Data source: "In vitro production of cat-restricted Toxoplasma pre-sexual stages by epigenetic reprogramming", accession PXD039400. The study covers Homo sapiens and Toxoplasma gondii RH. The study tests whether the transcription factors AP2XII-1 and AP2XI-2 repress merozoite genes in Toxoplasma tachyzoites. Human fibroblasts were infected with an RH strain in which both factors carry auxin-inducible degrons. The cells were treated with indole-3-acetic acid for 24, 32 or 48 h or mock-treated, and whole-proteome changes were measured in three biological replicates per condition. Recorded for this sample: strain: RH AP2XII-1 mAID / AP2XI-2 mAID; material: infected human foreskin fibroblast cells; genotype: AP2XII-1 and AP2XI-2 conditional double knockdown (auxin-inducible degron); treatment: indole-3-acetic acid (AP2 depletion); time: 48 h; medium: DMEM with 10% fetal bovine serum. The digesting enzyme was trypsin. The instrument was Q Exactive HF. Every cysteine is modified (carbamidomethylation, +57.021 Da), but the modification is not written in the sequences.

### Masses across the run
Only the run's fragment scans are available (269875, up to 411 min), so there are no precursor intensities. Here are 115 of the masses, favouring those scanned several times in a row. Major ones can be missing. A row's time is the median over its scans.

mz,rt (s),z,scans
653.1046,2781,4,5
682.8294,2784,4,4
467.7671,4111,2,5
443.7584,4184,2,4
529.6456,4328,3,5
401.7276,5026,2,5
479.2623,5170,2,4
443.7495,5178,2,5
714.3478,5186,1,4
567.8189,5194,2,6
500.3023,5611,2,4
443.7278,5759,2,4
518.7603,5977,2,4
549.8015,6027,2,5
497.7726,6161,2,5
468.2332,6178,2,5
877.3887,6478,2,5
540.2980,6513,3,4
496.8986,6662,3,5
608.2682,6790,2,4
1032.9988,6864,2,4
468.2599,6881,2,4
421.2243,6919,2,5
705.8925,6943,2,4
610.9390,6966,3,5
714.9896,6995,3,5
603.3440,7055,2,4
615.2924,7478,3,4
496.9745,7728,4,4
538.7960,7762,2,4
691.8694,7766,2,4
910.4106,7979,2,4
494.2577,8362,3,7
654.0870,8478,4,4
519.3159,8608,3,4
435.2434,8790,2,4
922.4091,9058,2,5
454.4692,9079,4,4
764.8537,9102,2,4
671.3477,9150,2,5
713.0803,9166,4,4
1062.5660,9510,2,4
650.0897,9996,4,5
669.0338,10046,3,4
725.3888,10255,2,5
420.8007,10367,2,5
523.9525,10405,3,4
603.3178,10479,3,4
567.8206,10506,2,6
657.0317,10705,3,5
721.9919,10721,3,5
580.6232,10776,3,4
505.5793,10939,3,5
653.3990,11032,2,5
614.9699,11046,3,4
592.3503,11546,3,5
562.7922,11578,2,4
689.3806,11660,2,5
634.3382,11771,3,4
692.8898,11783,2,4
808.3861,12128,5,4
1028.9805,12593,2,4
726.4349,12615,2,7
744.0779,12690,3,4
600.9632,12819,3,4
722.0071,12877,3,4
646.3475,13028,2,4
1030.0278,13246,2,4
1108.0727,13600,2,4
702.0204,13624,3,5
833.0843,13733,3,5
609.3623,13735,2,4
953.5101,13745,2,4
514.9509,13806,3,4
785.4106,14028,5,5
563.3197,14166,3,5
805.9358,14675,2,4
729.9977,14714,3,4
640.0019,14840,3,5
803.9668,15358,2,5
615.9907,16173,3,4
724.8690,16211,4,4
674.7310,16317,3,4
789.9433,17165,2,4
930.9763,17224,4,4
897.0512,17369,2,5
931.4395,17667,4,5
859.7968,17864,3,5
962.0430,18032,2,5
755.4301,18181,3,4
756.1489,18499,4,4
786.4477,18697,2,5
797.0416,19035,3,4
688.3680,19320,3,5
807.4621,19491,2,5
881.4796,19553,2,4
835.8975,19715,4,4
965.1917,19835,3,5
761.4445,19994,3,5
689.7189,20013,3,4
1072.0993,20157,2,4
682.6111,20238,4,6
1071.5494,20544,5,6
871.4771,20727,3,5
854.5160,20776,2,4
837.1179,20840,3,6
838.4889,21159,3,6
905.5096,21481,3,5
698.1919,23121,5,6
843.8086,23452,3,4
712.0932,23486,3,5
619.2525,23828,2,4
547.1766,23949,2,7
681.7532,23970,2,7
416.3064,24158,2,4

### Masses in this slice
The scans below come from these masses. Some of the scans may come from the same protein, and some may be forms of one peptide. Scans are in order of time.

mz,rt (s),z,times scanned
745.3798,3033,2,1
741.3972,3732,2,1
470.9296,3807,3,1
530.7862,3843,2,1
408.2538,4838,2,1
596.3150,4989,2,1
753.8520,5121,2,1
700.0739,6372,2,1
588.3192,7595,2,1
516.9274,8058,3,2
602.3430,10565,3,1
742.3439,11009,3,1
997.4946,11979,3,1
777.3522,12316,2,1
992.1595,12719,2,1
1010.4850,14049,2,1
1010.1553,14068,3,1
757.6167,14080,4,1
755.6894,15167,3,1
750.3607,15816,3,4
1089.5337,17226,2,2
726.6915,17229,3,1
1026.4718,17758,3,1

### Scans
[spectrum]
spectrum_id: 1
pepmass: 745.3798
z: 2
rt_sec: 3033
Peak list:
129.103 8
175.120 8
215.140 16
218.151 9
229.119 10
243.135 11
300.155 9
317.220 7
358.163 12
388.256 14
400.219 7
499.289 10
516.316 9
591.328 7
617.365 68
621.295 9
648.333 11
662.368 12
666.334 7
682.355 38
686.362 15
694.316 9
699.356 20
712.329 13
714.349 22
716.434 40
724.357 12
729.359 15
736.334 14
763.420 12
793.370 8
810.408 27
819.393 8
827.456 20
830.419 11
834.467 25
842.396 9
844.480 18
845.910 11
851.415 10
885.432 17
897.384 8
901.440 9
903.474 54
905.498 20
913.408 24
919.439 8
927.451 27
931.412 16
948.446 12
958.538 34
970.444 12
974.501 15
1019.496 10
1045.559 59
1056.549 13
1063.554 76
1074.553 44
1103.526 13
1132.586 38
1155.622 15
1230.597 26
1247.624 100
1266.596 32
Matched peaks: 129.103 (y1-H2O); 215.140 (a2); 218.151 (y2); 243.135 (b2); 317.220 (y3); 358.163 (b3); 388.256 (y4); 400.219 (int(VTQA)); 499.289 (y5-NH3); 516.316 (y5); 617.365 (y6); 716.434 (y7); 827.456 (y8-NH3); 958.538 (y9); 1045.559 (y10); 1230.597 (y12-NH3); 1247.624 (y12)
Ranked matches:
* LEDSSNQVTQAVAK (prob. 0.99)
Further peaks fit a co-eluting peptide: LDAEPRPPPTQEAA, 2+, precursor 746.38. Ions: 229.119 (b2); 300.155 (b3); 682.355 (b6); 810.408 (y8); 1063.554 (y10)

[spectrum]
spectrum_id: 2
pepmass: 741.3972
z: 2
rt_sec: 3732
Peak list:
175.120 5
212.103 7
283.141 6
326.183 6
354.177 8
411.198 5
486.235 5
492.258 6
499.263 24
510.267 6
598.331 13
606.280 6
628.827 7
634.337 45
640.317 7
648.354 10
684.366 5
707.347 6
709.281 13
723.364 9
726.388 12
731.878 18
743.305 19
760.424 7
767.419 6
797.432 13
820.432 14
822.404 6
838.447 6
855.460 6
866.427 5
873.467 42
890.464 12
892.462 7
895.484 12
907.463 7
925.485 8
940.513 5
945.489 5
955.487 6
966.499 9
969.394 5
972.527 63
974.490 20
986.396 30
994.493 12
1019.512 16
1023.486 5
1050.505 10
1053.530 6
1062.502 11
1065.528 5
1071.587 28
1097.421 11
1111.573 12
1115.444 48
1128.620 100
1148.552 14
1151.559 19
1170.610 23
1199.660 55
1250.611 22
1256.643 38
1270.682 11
Matched peaks: 212.103 (b3); 283.141 (b4); 326.183 (a5); 354.177 (b5); 411.198 (b6); 492.258 (b7-H2O); 499.263 (y4); 510.267 (b7); 598.331 (y5); 684.366 (y13^2); 726.388 (y6); 855.460 (y7-H2O); 873.467 (y7); 955.487 (y8-NH3); 966.499 (b11-NH3); 972.527 (y8); 1071.587 (y9); 1111.573 (y10-NH3); 1128.620 (y10); 1199.660 (y11); 1270.682 (y12)
Ranked matches:
* GGPAAGVVFQVHQSK (prob. 0.99)

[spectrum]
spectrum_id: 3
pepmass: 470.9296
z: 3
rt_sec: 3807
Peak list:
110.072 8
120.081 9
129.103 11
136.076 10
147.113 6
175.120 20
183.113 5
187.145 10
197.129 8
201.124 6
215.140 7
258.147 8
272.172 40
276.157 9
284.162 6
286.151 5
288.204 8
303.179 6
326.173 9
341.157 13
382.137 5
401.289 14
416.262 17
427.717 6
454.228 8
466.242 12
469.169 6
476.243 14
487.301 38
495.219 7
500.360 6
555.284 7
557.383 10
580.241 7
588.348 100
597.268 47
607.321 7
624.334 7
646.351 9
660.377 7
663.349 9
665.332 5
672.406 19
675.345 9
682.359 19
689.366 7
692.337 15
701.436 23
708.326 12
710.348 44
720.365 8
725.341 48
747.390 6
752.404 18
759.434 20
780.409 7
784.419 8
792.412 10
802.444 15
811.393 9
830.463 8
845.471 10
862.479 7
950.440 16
Matched peaks: 110.072 (H immonium); 175.120 (y1); 286.151 (y2-NH3); 303.179 (y2); 382.137 (int(HED)); 416.262 (y3); 454.228 (b8-NH3^2); 469.169 (int(SHED)); 487.301 (y4); 495.219 (int(HEDI)); 580.241 (b5-NH3); 588.348 (y5); 597.268 (b5); 682.359 (a6); 692.337 (b6-H2O); 701.436 (y6); 710.348 (b6)
Ranked matches:
* KSHEDILTAIQR (prob. 0.99)

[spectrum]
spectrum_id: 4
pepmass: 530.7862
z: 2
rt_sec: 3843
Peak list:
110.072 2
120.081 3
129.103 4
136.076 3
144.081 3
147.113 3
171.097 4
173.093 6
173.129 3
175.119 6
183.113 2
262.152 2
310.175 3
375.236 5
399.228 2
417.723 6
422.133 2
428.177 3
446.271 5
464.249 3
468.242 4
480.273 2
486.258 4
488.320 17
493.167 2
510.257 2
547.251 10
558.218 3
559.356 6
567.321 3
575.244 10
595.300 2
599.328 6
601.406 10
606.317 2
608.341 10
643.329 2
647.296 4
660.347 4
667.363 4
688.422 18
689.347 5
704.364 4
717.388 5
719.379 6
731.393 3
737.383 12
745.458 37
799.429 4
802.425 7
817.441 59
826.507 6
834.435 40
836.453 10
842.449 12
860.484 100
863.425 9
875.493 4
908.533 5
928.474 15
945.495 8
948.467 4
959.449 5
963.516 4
Matched peaks: 173.093 (a2); 175.119 (y1); 262.152 (y2); 375.236 (y3); 486.258 (y9-H2O^2); 488.320 (y4); 601.406 (y5); 745.458 (y7); 799.429 (b8); 860.484 (y8)
Ranked matches:
* AEDGSILLSR (prob. 0.99)

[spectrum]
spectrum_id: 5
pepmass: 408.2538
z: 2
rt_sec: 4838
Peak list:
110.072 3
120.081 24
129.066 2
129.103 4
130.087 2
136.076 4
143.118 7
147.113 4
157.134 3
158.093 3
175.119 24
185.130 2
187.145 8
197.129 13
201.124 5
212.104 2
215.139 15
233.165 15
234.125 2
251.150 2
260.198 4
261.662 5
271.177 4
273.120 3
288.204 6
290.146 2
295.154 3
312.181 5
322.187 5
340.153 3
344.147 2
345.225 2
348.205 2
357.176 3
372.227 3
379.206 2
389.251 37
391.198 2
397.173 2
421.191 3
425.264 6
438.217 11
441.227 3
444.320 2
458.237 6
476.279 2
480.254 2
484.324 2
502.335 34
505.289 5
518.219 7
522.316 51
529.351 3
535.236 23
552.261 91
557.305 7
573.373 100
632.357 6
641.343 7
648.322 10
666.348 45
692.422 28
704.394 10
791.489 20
Matched peaks: 158.093 (y1-NH3); 175.119 (y1); 215.139 (a2); 271.177 (y2-NH3); 288.204 (y2); 372.227 (y3-NH3); 389.251 (y3); 484.324 (y4-H2O); 502.335 (y4); 573.373 (y5)
Ranked matches:
* EIALTLR (prob. 0.95)

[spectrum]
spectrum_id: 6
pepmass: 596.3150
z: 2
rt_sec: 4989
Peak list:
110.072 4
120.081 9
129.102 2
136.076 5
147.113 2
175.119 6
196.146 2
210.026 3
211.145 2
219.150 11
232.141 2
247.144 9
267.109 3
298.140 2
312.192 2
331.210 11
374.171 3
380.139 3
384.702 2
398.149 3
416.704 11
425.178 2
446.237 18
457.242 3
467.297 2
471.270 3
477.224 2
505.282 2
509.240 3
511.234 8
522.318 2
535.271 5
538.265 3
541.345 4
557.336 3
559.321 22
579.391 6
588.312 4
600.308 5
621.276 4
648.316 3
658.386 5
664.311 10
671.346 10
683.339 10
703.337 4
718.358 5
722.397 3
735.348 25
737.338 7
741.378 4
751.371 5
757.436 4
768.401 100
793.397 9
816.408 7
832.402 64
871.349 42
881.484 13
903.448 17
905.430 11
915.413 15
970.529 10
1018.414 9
Matched peaks: 120.081 (F immonium); 175.119 (y1); 219.150 (a2); 247.144 (b2); 298.140 (int(PAE)); 384.702 (y7-CH4SO^2); 416.704 (y7^2); 471.270 (y4-CH4SO); 535.271 (y4); 600.308 (y5-CH4SO); 664.311 (y5); 671.346 (y6-CH4SO); 735.348 (y6); 768.401 (y7-CH4SO); 832.402 (y7); 881.484 (y8-CH4SO)
Ranked matches:
* FVIPAEVM(ox)NR (prob. 0.99)

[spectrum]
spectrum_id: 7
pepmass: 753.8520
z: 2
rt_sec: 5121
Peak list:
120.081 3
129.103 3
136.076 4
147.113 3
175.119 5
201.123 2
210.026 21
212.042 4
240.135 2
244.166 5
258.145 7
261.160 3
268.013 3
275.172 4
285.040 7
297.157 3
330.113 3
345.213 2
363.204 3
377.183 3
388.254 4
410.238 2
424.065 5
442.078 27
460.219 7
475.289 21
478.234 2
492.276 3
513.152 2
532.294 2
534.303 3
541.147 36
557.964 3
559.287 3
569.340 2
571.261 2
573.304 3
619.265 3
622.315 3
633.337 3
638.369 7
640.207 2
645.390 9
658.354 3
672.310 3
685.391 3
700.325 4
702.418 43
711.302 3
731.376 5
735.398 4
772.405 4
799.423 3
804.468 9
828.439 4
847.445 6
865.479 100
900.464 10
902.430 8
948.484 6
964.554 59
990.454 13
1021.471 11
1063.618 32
Matched peaks: no assignments
Ranked matches: unassigned

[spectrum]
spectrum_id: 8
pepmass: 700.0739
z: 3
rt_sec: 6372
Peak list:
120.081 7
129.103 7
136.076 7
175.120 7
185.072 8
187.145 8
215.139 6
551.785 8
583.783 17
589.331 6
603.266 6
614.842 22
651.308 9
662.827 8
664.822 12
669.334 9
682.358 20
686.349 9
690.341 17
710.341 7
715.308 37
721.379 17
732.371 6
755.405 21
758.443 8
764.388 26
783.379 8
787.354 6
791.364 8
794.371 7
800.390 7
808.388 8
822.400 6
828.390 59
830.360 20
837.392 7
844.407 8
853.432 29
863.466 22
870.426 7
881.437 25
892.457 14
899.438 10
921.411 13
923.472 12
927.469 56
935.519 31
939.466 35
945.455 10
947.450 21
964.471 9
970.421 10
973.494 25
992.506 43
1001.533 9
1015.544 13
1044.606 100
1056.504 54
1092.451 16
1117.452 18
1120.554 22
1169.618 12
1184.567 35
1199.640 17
Matched peaks: no assignments
Ranked matches: no reliable match

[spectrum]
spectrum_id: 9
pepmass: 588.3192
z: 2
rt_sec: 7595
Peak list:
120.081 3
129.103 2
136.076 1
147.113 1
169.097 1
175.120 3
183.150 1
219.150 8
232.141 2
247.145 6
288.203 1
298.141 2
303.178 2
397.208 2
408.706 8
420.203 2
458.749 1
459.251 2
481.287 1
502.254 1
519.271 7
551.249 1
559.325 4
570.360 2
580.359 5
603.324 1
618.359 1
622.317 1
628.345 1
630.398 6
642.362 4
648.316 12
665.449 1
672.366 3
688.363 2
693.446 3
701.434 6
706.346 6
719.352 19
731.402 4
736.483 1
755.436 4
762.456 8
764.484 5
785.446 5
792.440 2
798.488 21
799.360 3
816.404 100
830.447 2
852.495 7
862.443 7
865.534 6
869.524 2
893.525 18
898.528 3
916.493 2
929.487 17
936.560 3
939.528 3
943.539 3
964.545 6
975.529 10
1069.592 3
Relative to scan 6, the neutral mass is about 15.99 Da lighter. Recurring here: that scan's b2 and y1. Shifted by that mass, divided by the ion's charge: that scan's y4 to 519.271, y5 to 648.316, y6 to 719.352, y7 to 816.404, y7^2 to 408.706.
Matched peaks: 120.081 (F immonium); 169.097 (int(PA)); 175.120 (y1); 219.150 (a2); 247.145 (b2); 298.141 (int(PAE)); 397.208 (int(PAEV)); 408.706 (y7^2); 420.203 (y3); 519.271 (y4); 648.316 (y5); 719.352 (y6); 816.404 (y7); 929.487 (y8)
Ranked matches:
* FVIPAEVMNR (prob. 0.99)
Further peaks fit a co-eluting peptide: VRPQVLAEAPASAALLR, 3+, precursor 588.02. Ions: 288.203 (y2); 481.287 (b4); 580.359 (b5); 630.398 (y6); 693.446 (b6); 701.434 (y7); 764.484 (b7); 798.488 (y8); 869.524 (y9); 893.525 (b8)

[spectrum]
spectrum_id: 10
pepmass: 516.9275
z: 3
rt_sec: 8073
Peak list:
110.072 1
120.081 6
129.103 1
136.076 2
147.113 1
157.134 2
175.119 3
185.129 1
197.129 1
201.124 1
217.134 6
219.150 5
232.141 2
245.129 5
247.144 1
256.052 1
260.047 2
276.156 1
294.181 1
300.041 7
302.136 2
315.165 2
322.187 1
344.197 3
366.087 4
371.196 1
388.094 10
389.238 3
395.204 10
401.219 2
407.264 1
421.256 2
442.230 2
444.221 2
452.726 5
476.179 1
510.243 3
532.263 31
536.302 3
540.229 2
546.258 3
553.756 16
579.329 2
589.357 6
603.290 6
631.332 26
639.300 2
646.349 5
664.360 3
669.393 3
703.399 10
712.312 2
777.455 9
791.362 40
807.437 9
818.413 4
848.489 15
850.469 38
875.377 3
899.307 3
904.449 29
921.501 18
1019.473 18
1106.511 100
Matched peaks: 110.072 (H immonium); 120.081 (F immonium); 136.076 (Y immonium); 175.119 (y1); 197.129 (b2); 217.134 (int(PF-CO)); 219.150 (int(FV-CO)); 232.141 (y2); 245.129 (int(PF)); 247.144 (int(FV)); 302.136 (int(VSD)); 344.197 (b3); 395.204 (y3); 452.726 (y7^2); 476.179 (int(SDLC)); 510.243 (y8^2); 532.263 (y4); 546.258 (int(PFVSD)); 553.756 (y9^2); 603.290 (y10^2); 631.332 (y5); 791.362 (y6); 904.449 (y7); 1019.473 (y8); 1106.511 (y9)
Ranked matches:
* VPFVSDLCVHYGR (prob. 0.99)
Further peaks fit a co-eluting peptide: LAFNSLLEK, 2+, precursor 517.80. Ions: 147.113 (y1); 185.129 (b2); 276.156 (y2); 389.238 (y3); 589.357 (y5); 703.399 (y6); 850.469 (y7); 921.501 (y8)

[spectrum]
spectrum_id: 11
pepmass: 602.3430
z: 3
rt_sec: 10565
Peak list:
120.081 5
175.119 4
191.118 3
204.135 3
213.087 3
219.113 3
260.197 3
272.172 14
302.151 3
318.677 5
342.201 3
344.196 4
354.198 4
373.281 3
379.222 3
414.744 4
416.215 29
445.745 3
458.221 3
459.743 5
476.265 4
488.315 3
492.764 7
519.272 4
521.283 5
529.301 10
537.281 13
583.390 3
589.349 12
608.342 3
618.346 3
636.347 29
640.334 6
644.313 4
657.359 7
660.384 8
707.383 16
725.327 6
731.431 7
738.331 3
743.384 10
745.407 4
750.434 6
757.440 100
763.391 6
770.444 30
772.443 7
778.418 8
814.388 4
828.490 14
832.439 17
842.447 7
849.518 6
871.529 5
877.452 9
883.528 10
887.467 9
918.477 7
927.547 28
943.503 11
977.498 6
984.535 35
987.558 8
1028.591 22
Matched peaks: no assignments
Ranked matches: no peptide assigned
Some peaks fit a peptide that may have been co-isolated: HAVASAVAATGLPALVMAR, 3+, precursor 602.67. Ions: 175.119 (y1); 476.265 (y4); 537.281 (b6); 589.349 (y5); 636.347 (b7); 660.384 (y6); 707.383 (b8); 757.440 (y7); 778.418 (b9); 927.547 (y9); 1028.591 (y10)

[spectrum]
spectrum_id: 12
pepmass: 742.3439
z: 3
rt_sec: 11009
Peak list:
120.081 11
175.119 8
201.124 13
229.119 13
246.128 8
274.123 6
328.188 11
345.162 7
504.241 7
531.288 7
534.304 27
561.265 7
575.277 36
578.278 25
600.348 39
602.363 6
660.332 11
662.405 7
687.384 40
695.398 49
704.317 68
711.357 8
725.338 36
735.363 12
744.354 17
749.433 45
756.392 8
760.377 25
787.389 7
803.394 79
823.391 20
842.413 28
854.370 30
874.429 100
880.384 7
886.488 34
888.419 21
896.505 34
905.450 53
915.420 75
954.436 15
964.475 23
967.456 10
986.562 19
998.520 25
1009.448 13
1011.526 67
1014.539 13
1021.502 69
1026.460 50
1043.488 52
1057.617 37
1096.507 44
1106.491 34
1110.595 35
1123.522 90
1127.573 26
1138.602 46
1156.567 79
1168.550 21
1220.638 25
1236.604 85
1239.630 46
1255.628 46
Matched peaks: 120.081 (F immonium); 175.119 (y1); 504.241 (y4); 575.277 (y5); 704.317 (y6); 803.394 (y7); 874.429 (y8); 1021.502 (y9); 1168.550 (y10)
Ranked matches:
* NPEEAKDWSFFAVEAEEAR (prob. 0.90)

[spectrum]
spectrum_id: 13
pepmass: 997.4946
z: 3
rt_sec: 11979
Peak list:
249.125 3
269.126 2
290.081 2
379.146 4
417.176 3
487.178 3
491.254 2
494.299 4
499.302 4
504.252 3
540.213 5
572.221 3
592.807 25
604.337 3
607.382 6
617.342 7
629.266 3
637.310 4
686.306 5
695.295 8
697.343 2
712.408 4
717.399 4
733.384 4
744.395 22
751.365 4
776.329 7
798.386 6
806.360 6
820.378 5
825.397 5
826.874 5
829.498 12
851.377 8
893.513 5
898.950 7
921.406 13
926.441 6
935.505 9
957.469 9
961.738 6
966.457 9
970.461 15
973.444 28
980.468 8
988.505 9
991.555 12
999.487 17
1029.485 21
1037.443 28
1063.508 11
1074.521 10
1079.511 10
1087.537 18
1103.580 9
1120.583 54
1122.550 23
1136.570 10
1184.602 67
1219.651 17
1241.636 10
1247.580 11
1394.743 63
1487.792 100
Matched peaks: 417.176 (b7-H2O^2); 499.302 (y4); 592.807 (y10^2); 712.408 (y6); 733.384 (y13^2); 851.377 (b7); 973.444 (b9-CH4SO); 1037.443 (b9); 1087.537 (y9); 1184.602 (y10); 1247.580 (b11); 1394.743 (y12)
Ranked matches:
* RM(ox)DGEFVADPLYGGAPLPPYDNVPINR at M+1 (prob. 0.90)

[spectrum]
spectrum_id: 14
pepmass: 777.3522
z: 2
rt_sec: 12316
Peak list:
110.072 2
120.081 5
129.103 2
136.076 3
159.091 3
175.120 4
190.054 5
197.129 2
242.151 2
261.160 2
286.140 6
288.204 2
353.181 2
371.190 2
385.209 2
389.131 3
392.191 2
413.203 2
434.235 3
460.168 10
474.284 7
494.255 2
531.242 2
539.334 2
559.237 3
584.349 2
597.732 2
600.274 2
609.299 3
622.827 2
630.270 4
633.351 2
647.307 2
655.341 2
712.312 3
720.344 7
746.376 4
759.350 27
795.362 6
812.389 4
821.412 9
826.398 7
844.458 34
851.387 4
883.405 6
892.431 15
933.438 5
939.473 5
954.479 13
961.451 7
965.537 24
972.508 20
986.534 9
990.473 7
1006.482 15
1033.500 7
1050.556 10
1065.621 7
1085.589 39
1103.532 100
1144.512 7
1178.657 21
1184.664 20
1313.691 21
Matched peaks: 120.081 (F immonium); 159.091 (W immonium); 175.120 (y1); 190.054 (b1); 288.204 (y2); 474.284 (y3); 892.431 (y7); 1006.482 (y8); 1103.532 (y9)
Ranked matches:
* (ac)-M(ox)FNPNATMDWIR (prob. 0.99)

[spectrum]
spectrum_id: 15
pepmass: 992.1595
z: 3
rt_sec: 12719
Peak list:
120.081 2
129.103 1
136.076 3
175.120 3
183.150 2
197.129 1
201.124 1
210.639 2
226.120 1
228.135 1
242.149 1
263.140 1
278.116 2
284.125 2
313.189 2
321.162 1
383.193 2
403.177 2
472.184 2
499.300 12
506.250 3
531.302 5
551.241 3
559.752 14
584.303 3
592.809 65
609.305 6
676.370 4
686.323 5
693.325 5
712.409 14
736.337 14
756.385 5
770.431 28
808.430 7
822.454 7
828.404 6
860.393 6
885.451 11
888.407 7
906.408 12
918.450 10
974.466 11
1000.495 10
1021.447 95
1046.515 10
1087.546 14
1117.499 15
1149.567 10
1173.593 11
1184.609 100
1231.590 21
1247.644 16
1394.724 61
Matched peaks: 120.081 (F immonium); 136.076 (Y immonium); 175.120 (y1); 197.129 (int(VP)); 226.120 (int(GAP)); 228.135 (int(IN)); 278.116 (int(YGG)); 284.125 (int(ADP)); 383.193 (int(VADP)); 403.177 (b3); 499.300 (y4); 551.241 (b10-NH3^2); 559.752 (b10^2); 584.303 (y10-NH3^2); 592.809 (y10^2); 712.409 (y6); 888.407 (b8-H2O); 906.408 (b8); 1021.447 (b9); 1087.546 (y9); 1184.609 (y10); 1231.590 (b11); 1394.724 (y12)
Ranked matches:
* RMDGEFVADPLYGGAPLPPYDNVPINR at M+1 (prob. 0.90)

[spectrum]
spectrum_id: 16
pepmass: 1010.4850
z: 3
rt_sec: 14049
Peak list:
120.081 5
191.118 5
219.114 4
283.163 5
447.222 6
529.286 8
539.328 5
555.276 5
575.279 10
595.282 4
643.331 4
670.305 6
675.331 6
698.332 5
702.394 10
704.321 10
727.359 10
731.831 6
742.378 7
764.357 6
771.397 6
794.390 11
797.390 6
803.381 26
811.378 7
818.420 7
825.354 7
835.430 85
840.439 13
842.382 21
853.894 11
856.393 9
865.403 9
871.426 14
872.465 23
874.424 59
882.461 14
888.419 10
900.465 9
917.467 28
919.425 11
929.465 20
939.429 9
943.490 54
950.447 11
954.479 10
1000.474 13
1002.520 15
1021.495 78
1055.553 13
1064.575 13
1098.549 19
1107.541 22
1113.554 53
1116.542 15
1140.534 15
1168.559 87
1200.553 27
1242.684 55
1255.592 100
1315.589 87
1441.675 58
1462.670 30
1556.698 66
Matched peaks: 120.081 (F immonium); 191.118 (a2); 219.114 (b2); 447.222 (b4); 555.276 (int(PEEAK)); 575.279 (y5); 670.305 (int(PEEAKD)); 675.331 (b6); 704.321 (y6); 727.359 (b13-H2O^2); 803.381 (y7); 874.424 (y8); 917.467 (b8); 1021.495 (y9); 1168.559 (y10); 1255.592 (y11); 1441.675 (y12); 1556.698 (y13)
Ranked matches:
* AFLDVEKNPEEAKDWSFFAVEAEEAR at M+2 (prob. 0.95)

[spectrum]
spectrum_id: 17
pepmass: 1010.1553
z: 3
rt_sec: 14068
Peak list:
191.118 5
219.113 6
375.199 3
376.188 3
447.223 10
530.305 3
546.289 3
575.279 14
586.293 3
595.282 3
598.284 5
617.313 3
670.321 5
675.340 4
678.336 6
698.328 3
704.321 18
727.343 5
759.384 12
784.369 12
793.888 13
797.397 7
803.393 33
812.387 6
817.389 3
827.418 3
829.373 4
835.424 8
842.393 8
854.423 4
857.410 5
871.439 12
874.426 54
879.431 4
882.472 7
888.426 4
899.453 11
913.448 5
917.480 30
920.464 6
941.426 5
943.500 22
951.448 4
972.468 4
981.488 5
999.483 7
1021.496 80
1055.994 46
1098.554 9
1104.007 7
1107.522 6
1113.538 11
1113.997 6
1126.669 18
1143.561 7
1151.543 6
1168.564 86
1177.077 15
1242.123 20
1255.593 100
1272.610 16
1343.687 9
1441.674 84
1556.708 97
Matched peaks: 191.118 (a2); 219.113 (b2); 375.199 (y3); 376.188 (int(FLD)); 447.223 (b4); 546.289 (b5); 575.279 (y5); 675.340 (b6); 704.321 (y6); 793.888 (b14^2); 803.393 (y7); 857.410 (y8-NH3); 874.426 (y8); 899.453 (b8-H2O); 917.480 (b8); 1021.496 (y9); 1055.994 (y18^2); 1143.561 (b10); 1151.543 (y10-NH3); 1168.564 (y10); 1177.077 (y20^2); 1255.593 (y11); 1272.610 (b11); 1441.674 (y12); 1556.708 (y13)
Ranked matches:
* AFLDVEKNPEEAKDWSFFAVEAEEAR at M+1 (prob. 0.99)

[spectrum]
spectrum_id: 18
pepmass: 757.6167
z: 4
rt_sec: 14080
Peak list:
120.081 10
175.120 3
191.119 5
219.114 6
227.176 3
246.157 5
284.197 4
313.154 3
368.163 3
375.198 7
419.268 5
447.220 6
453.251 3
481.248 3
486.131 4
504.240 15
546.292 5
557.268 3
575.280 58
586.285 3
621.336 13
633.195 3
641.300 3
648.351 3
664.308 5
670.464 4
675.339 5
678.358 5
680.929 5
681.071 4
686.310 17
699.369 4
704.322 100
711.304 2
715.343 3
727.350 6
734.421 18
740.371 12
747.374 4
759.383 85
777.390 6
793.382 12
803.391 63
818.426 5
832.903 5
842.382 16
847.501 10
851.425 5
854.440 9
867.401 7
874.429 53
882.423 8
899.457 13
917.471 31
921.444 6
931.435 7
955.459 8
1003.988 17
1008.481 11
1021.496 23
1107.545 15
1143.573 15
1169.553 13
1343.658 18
Compared with scan 12, this peptide measures about 802.43 Da heavier. The peaks in common include scan 12's y1, y4, y5, y6, y7, y8 and y9.
Matched peaks: 120.081 (F immonium); 175.120 (y1); 191.119 (a2); 219.114 (b2); 246.157 (y2); 375.198 (y3); 447.220 (b4); 504.240 (y4); 546.292 (b5); 557.268 (y5-H2O); 575.280 (y5); 675.339 (b6); 686.310 (y6-H2O); 704.322 (y6); 803.391 (y7); 874.429 (y8); 899.457 (b8-H2O); 917.471 (b8); 921.444 (b16-H2O^2); 1003.988 (b17^2); 1021.496 (y9); 1143.573 (b10); 1343.658 (b12)
Ranked matches:
* AFLDVEKNPEEAKDWSFFAVEAEEAR (prob. 0.99)

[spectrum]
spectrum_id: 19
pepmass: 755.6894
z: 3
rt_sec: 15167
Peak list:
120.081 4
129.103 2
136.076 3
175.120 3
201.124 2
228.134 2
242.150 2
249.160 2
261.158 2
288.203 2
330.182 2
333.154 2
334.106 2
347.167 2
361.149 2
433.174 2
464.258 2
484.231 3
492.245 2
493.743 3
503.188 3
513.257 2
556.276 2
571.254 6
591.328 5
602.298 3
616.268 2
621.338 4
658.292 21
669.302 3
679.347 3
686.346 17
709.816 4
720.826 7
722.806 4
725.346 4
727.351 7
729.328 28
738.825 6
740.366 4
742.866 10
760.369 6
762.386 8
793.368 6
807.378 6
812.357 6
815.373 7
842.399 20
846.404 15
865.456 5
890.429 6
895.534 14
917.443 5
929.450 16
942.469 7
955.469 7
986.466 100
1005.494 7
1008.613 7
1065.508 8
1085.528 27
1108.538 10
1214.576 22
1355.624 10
Matched peaks: 120.081 (F immonium); 175.120 (y1); 201.124 (int(SL)); 228.134 (int(QV)); 242.150 (int(LQ)); 261.158 (int(FL)); 334.106 (int(GM(ox)E)); 347.167 (y3); 361.149 (b4-H2O); 433.174 (int(VGM(ox)E)); 484.231 (y4); 492.245 (b5); 493.743 (y10^2); 571.254 (y5); 602.298 (b6-H2O); 658.292 (y6); 709.816 (y14^2); 729.328 (y7); 842.399 (y8); 929.450 (y9); 986.466 (y10); 1085.528 (y11); 1214.576 (y12)
Ranked matches:
* GSSFLQQVGM(ox)EVGSLASSHGDR (prob. 0.99)

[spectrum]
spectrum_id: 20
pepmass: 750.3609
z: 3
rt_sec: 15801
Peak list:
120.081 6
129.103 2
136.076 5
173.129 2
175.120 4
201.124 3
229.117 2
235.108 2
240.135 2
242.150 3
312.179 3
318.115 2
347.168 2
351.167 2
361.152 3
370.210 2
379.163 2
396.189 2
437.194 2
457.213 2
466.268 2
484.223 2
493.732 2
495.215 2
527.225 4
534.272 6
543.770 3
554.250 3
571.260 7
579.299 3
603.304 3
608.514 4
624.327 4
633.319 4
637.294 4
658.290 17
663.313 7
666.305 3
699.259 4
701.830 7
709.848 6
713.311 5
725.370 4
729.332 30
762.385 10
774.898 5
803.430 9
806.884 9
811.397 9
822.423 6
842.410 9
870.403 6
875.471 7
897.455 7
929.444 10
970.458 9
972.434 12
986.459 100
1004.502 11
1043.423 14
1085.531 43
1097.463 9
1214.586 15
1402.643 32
Relative to scan 19, this peptide measures about 15.99 Da lighter. Recurring here: scan 19's y6, y7, y8, y9, y10, y10^2, y11 and y12. Shifted by that mass, divided by the ion's charge: scan 19's y14^2 to 701.830.
Matched peaks: 120.081 (F immonium); 173.129 (int(SL-CO)); 175.120 (y1); 201.124 (int(SL)); 229.117 (int(EV)); 235.108 (int(SF)); 242.150 (int(LQ)); 318.115 (int(GME)); 347.168 (y3); 351.167 (a4); 361.152 (b4-H2O); 370.210 (int(LQQ)); 379.163 (b4); 484.223 (y4); 493.732 (y10^2); 534.272 (y11-H2O^2); 571.260 (y5); 658.290 (y6); 701.830 (y14^2); 729.332 (y7); 806.884 (y16-NH3^2); 842.410 (y8); 870.403 (y17-H2O^2); 929.444 (y9); 986.459 (y10); 1085.531 (y11); 1214.586 (y12); 1402.643 (y14)
Ranked matches:
* GSSFLQQVGMEVGSLASSHGDR (prob. 0.99)

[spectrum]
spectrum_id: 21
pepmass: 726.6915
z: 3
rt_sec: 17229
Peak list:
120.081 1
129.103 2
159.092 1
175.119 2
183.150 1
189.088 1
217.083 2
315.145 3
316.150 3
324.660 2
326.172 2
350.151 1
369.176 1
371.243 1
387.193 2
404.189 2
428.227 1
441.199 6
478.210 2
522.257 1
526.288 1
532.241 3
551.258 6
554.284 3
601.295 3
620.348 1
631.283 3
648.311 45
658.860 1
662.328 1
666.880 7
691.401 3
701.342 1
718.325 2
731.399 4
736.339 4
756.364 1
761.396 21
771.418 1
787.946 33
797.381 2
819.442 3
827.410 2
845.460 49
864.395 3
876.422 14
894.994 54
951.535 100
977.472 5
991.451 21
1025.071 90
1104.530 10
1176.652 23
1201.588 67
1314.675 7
Matched peaks: 120.081 (F immonium); 159.092 (W immonium); 175.119 (y1); 189.088 (a2); 217.083 (b2); 316.150 (b3); 324.660 (y5^2); 326.172 (int(PLD)); 369.176 (b4-H2O); 387.193 (b4); 404.189 (y3); 428.227 (int(WQL)); 441.199 (int(PLDD)); 478.210 (int(YWQ)); 532.241 (b5-H2O); 551.258 (y4); 554.284 (int(PLDDL)); 601.295 (y10^2); 631.283 (y5-NH3); 648.311 (y5); 718.325 (b6-H2O); 736.339 (b6); 761.396 (y6); 864.395 (b7); 876.422 (y7); 977.472 (b8); 991.451 (y8); 1104.530 (y9); 1201.588 (y10); 1314.675 (y11)
Ranked matches:
* SEVAYWQLPLDDLPFNDR (prob. 0.99)

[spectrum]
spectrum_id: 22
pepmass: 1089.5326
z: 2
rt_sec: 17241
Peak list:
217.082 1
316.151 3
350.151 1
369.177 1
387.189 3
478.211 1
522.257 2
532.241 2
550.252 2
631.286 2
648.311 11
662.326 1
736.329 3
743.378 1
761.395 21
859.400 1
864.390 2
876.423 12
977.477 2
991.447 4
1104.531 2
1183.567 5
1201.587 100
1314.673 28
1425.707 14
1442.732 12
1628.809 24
The same neutral mass as scan 21, in a different charge state and at about the same time. Recurring here: that scan's b8, y5, y6, y7, y8, y9, y10 and y11.
Matched peaks: 217.082 (b2); 316.151 (b3); 350.151 (int(YW)); 369.177 (b4-H2O); 387.189 (b4); 478.211 (int(YWQ)); 522.257 (a5); 532.241 (b5-H2O); 550.252 (b5); 631.286 (y5-NH3); 648.311 (y5); 736.329 (b6); 743.378 (y6-H2O); 761.395 (y6); 859.400 (y7-NH3); 864.390 (b7); 876.423 (y7); 977.477 (b8); 991.447 (y8); 1104.531 (y9); 1183.567 (y10-H2O); 1201.587 (y10); 1314.673 (y11); 1425.707 (y12-NH3); 1442.732 (y12); 1628.809 (y13)
Ranked matches:
* SEVAYWQLPLDDLPFNDR (prob. 0.99)

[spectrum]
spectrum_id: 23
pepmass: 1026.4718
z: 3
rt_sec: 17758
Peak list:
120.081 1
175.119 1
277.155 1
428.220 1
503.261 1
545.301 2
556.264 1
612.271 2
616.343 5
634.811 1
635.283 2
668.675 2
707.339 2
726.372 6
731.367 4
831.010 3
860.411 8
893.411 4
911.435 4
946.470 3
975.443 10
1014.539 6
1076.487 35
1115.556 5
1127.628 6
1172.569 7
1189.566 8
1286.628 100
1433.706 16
Matched peaks: 120.081 (F immonium); 175.119 (y1); 277.155 (b2); 545.301 (y5); 556.264 (int(PLTDE)); 616.343 (y6); 634.811 (y12-H2O^2); 707.339 (b6-H2O); 731.367 (y7); 860.411 (y8); 893.411 (b7-H2O); 911.435 (b7); 975.443 (y9); 1076.487 (y10); 1189.566 (y11); 1286.628 (y12); 1433.706 (y13)
Ranked matches:
* IYFETAWTDENCLFPLTDEDAAALDR at M+1 (prob. 0.85)
* anything else (prob. 0.15)

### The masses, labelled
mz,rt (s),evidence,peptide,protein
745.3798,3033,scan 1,LEDSSNQVTQAVAK,UTRN
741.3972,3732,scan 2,GGPAAGVVFQVHQSK,Uncharacterized protein (A0A7J6KEM0)
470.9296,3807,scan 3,KSHEDILTAIQR,Transmembrane domain-containing protein (B9PMK8)
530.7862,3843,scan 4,AEDGSILLSR,Uncharacterized protein (A0A7J6KEM0)
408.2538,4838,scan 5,EIALTLR,UTRN
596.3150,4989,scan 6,FVIPAEVM(ox)NR,Uncharacterized protein (A0A7J6KEM0)
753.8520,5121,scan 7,no label,-
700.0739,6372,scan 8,no label,-
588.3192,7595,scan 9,FVIPAEVMNR,Uncharacterized protein (A0A7J6KEM0)
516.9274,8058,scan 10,VPFVSDLCVHYGR,Uncharacterized protein (A0A7J6KEM0)
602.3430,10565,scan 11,no label,-
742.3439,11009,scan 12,NPEEAKDWSFFAVEAEEAR,Uncharacterized protein (A0A7J6KEM0)
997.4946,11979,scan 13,RM(ox)DGEFVADPLYGGAPLPPYDNVPINR at M+1,Transmembrane domain-containing protein (B9PMK8)
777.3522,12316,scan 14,(ac)-M(ox)FNPNATMDWIR,Uncharacterized protein (A0A7J6KEM0)
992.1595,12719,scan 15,RMDGEFVADPLYGGAPLPPYDNVPINR at M+1,Transmembrane domain-containing protein (B9PMK8)
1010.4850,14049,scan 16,AFLDVEKNPEEAKDWSFFAVEAEEAR at M+2,Uncharacterized protein (A0A7J6KEM0)
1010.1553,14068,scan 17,AFLDVEKNPEEAKDWSFFAVEAEEAR at M+1,Uncharacterized protein (A0A7J6KEM0)
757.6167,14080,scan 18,AFLDVEKNPEEAKDWSFFAVEAEEAR,Uncharacterized protein (A0A7J6KEM0)
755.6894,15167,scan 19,GSSFLQQVGM(ox)EVGSLASSHGDR,Transmembrane domain-containing protein (B9PMK8)
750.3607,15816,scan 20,GSSFLQQVGMEVGSLASSHGDR,Transmembrane domain-containing protein (B9PMK8)
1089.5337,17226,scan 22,SEVAYWQLPLDDLPFNDR,Uncharacterized protein (A0A7J6KEM0)
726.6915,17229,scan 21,SEVAYWQLPLDDLPFNDR,Uncharacterized protein (A0A7J6KEM0)
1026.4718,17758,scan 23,IYFETAWTDENCLFPLTDEDAAALDR at M+1,Uncharacterized protein (A0A7J6KEM0)

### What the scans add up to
- Scans 1 and 5: 2 peptides of Utrophin (UTRN, P46939, Homo sapiens). These scans cover residues 628-641 and 1013-1019 of its 3433 residues.
- Scans 2, 4, 6, 9, 10, 12, 14, 16, 17, 18, 21, 22 and 23: 9 peptides of Uncharacterized protein (TGRH88_000540, A0A7J6KEM0, Toxoplasma gondii). These scans cover residues 53-89, 116-125, 160-203, 230-255 and 280-292 of its 604 residues.
- Scans 3, 13, 15, 19 and 20: 3 peptides of Transmembrane domain-containing protein (BN1205_066980, B9PMK8, Toxoplasma gondii). These scans cover residues 507-545 and 561-582 of its 589 residues.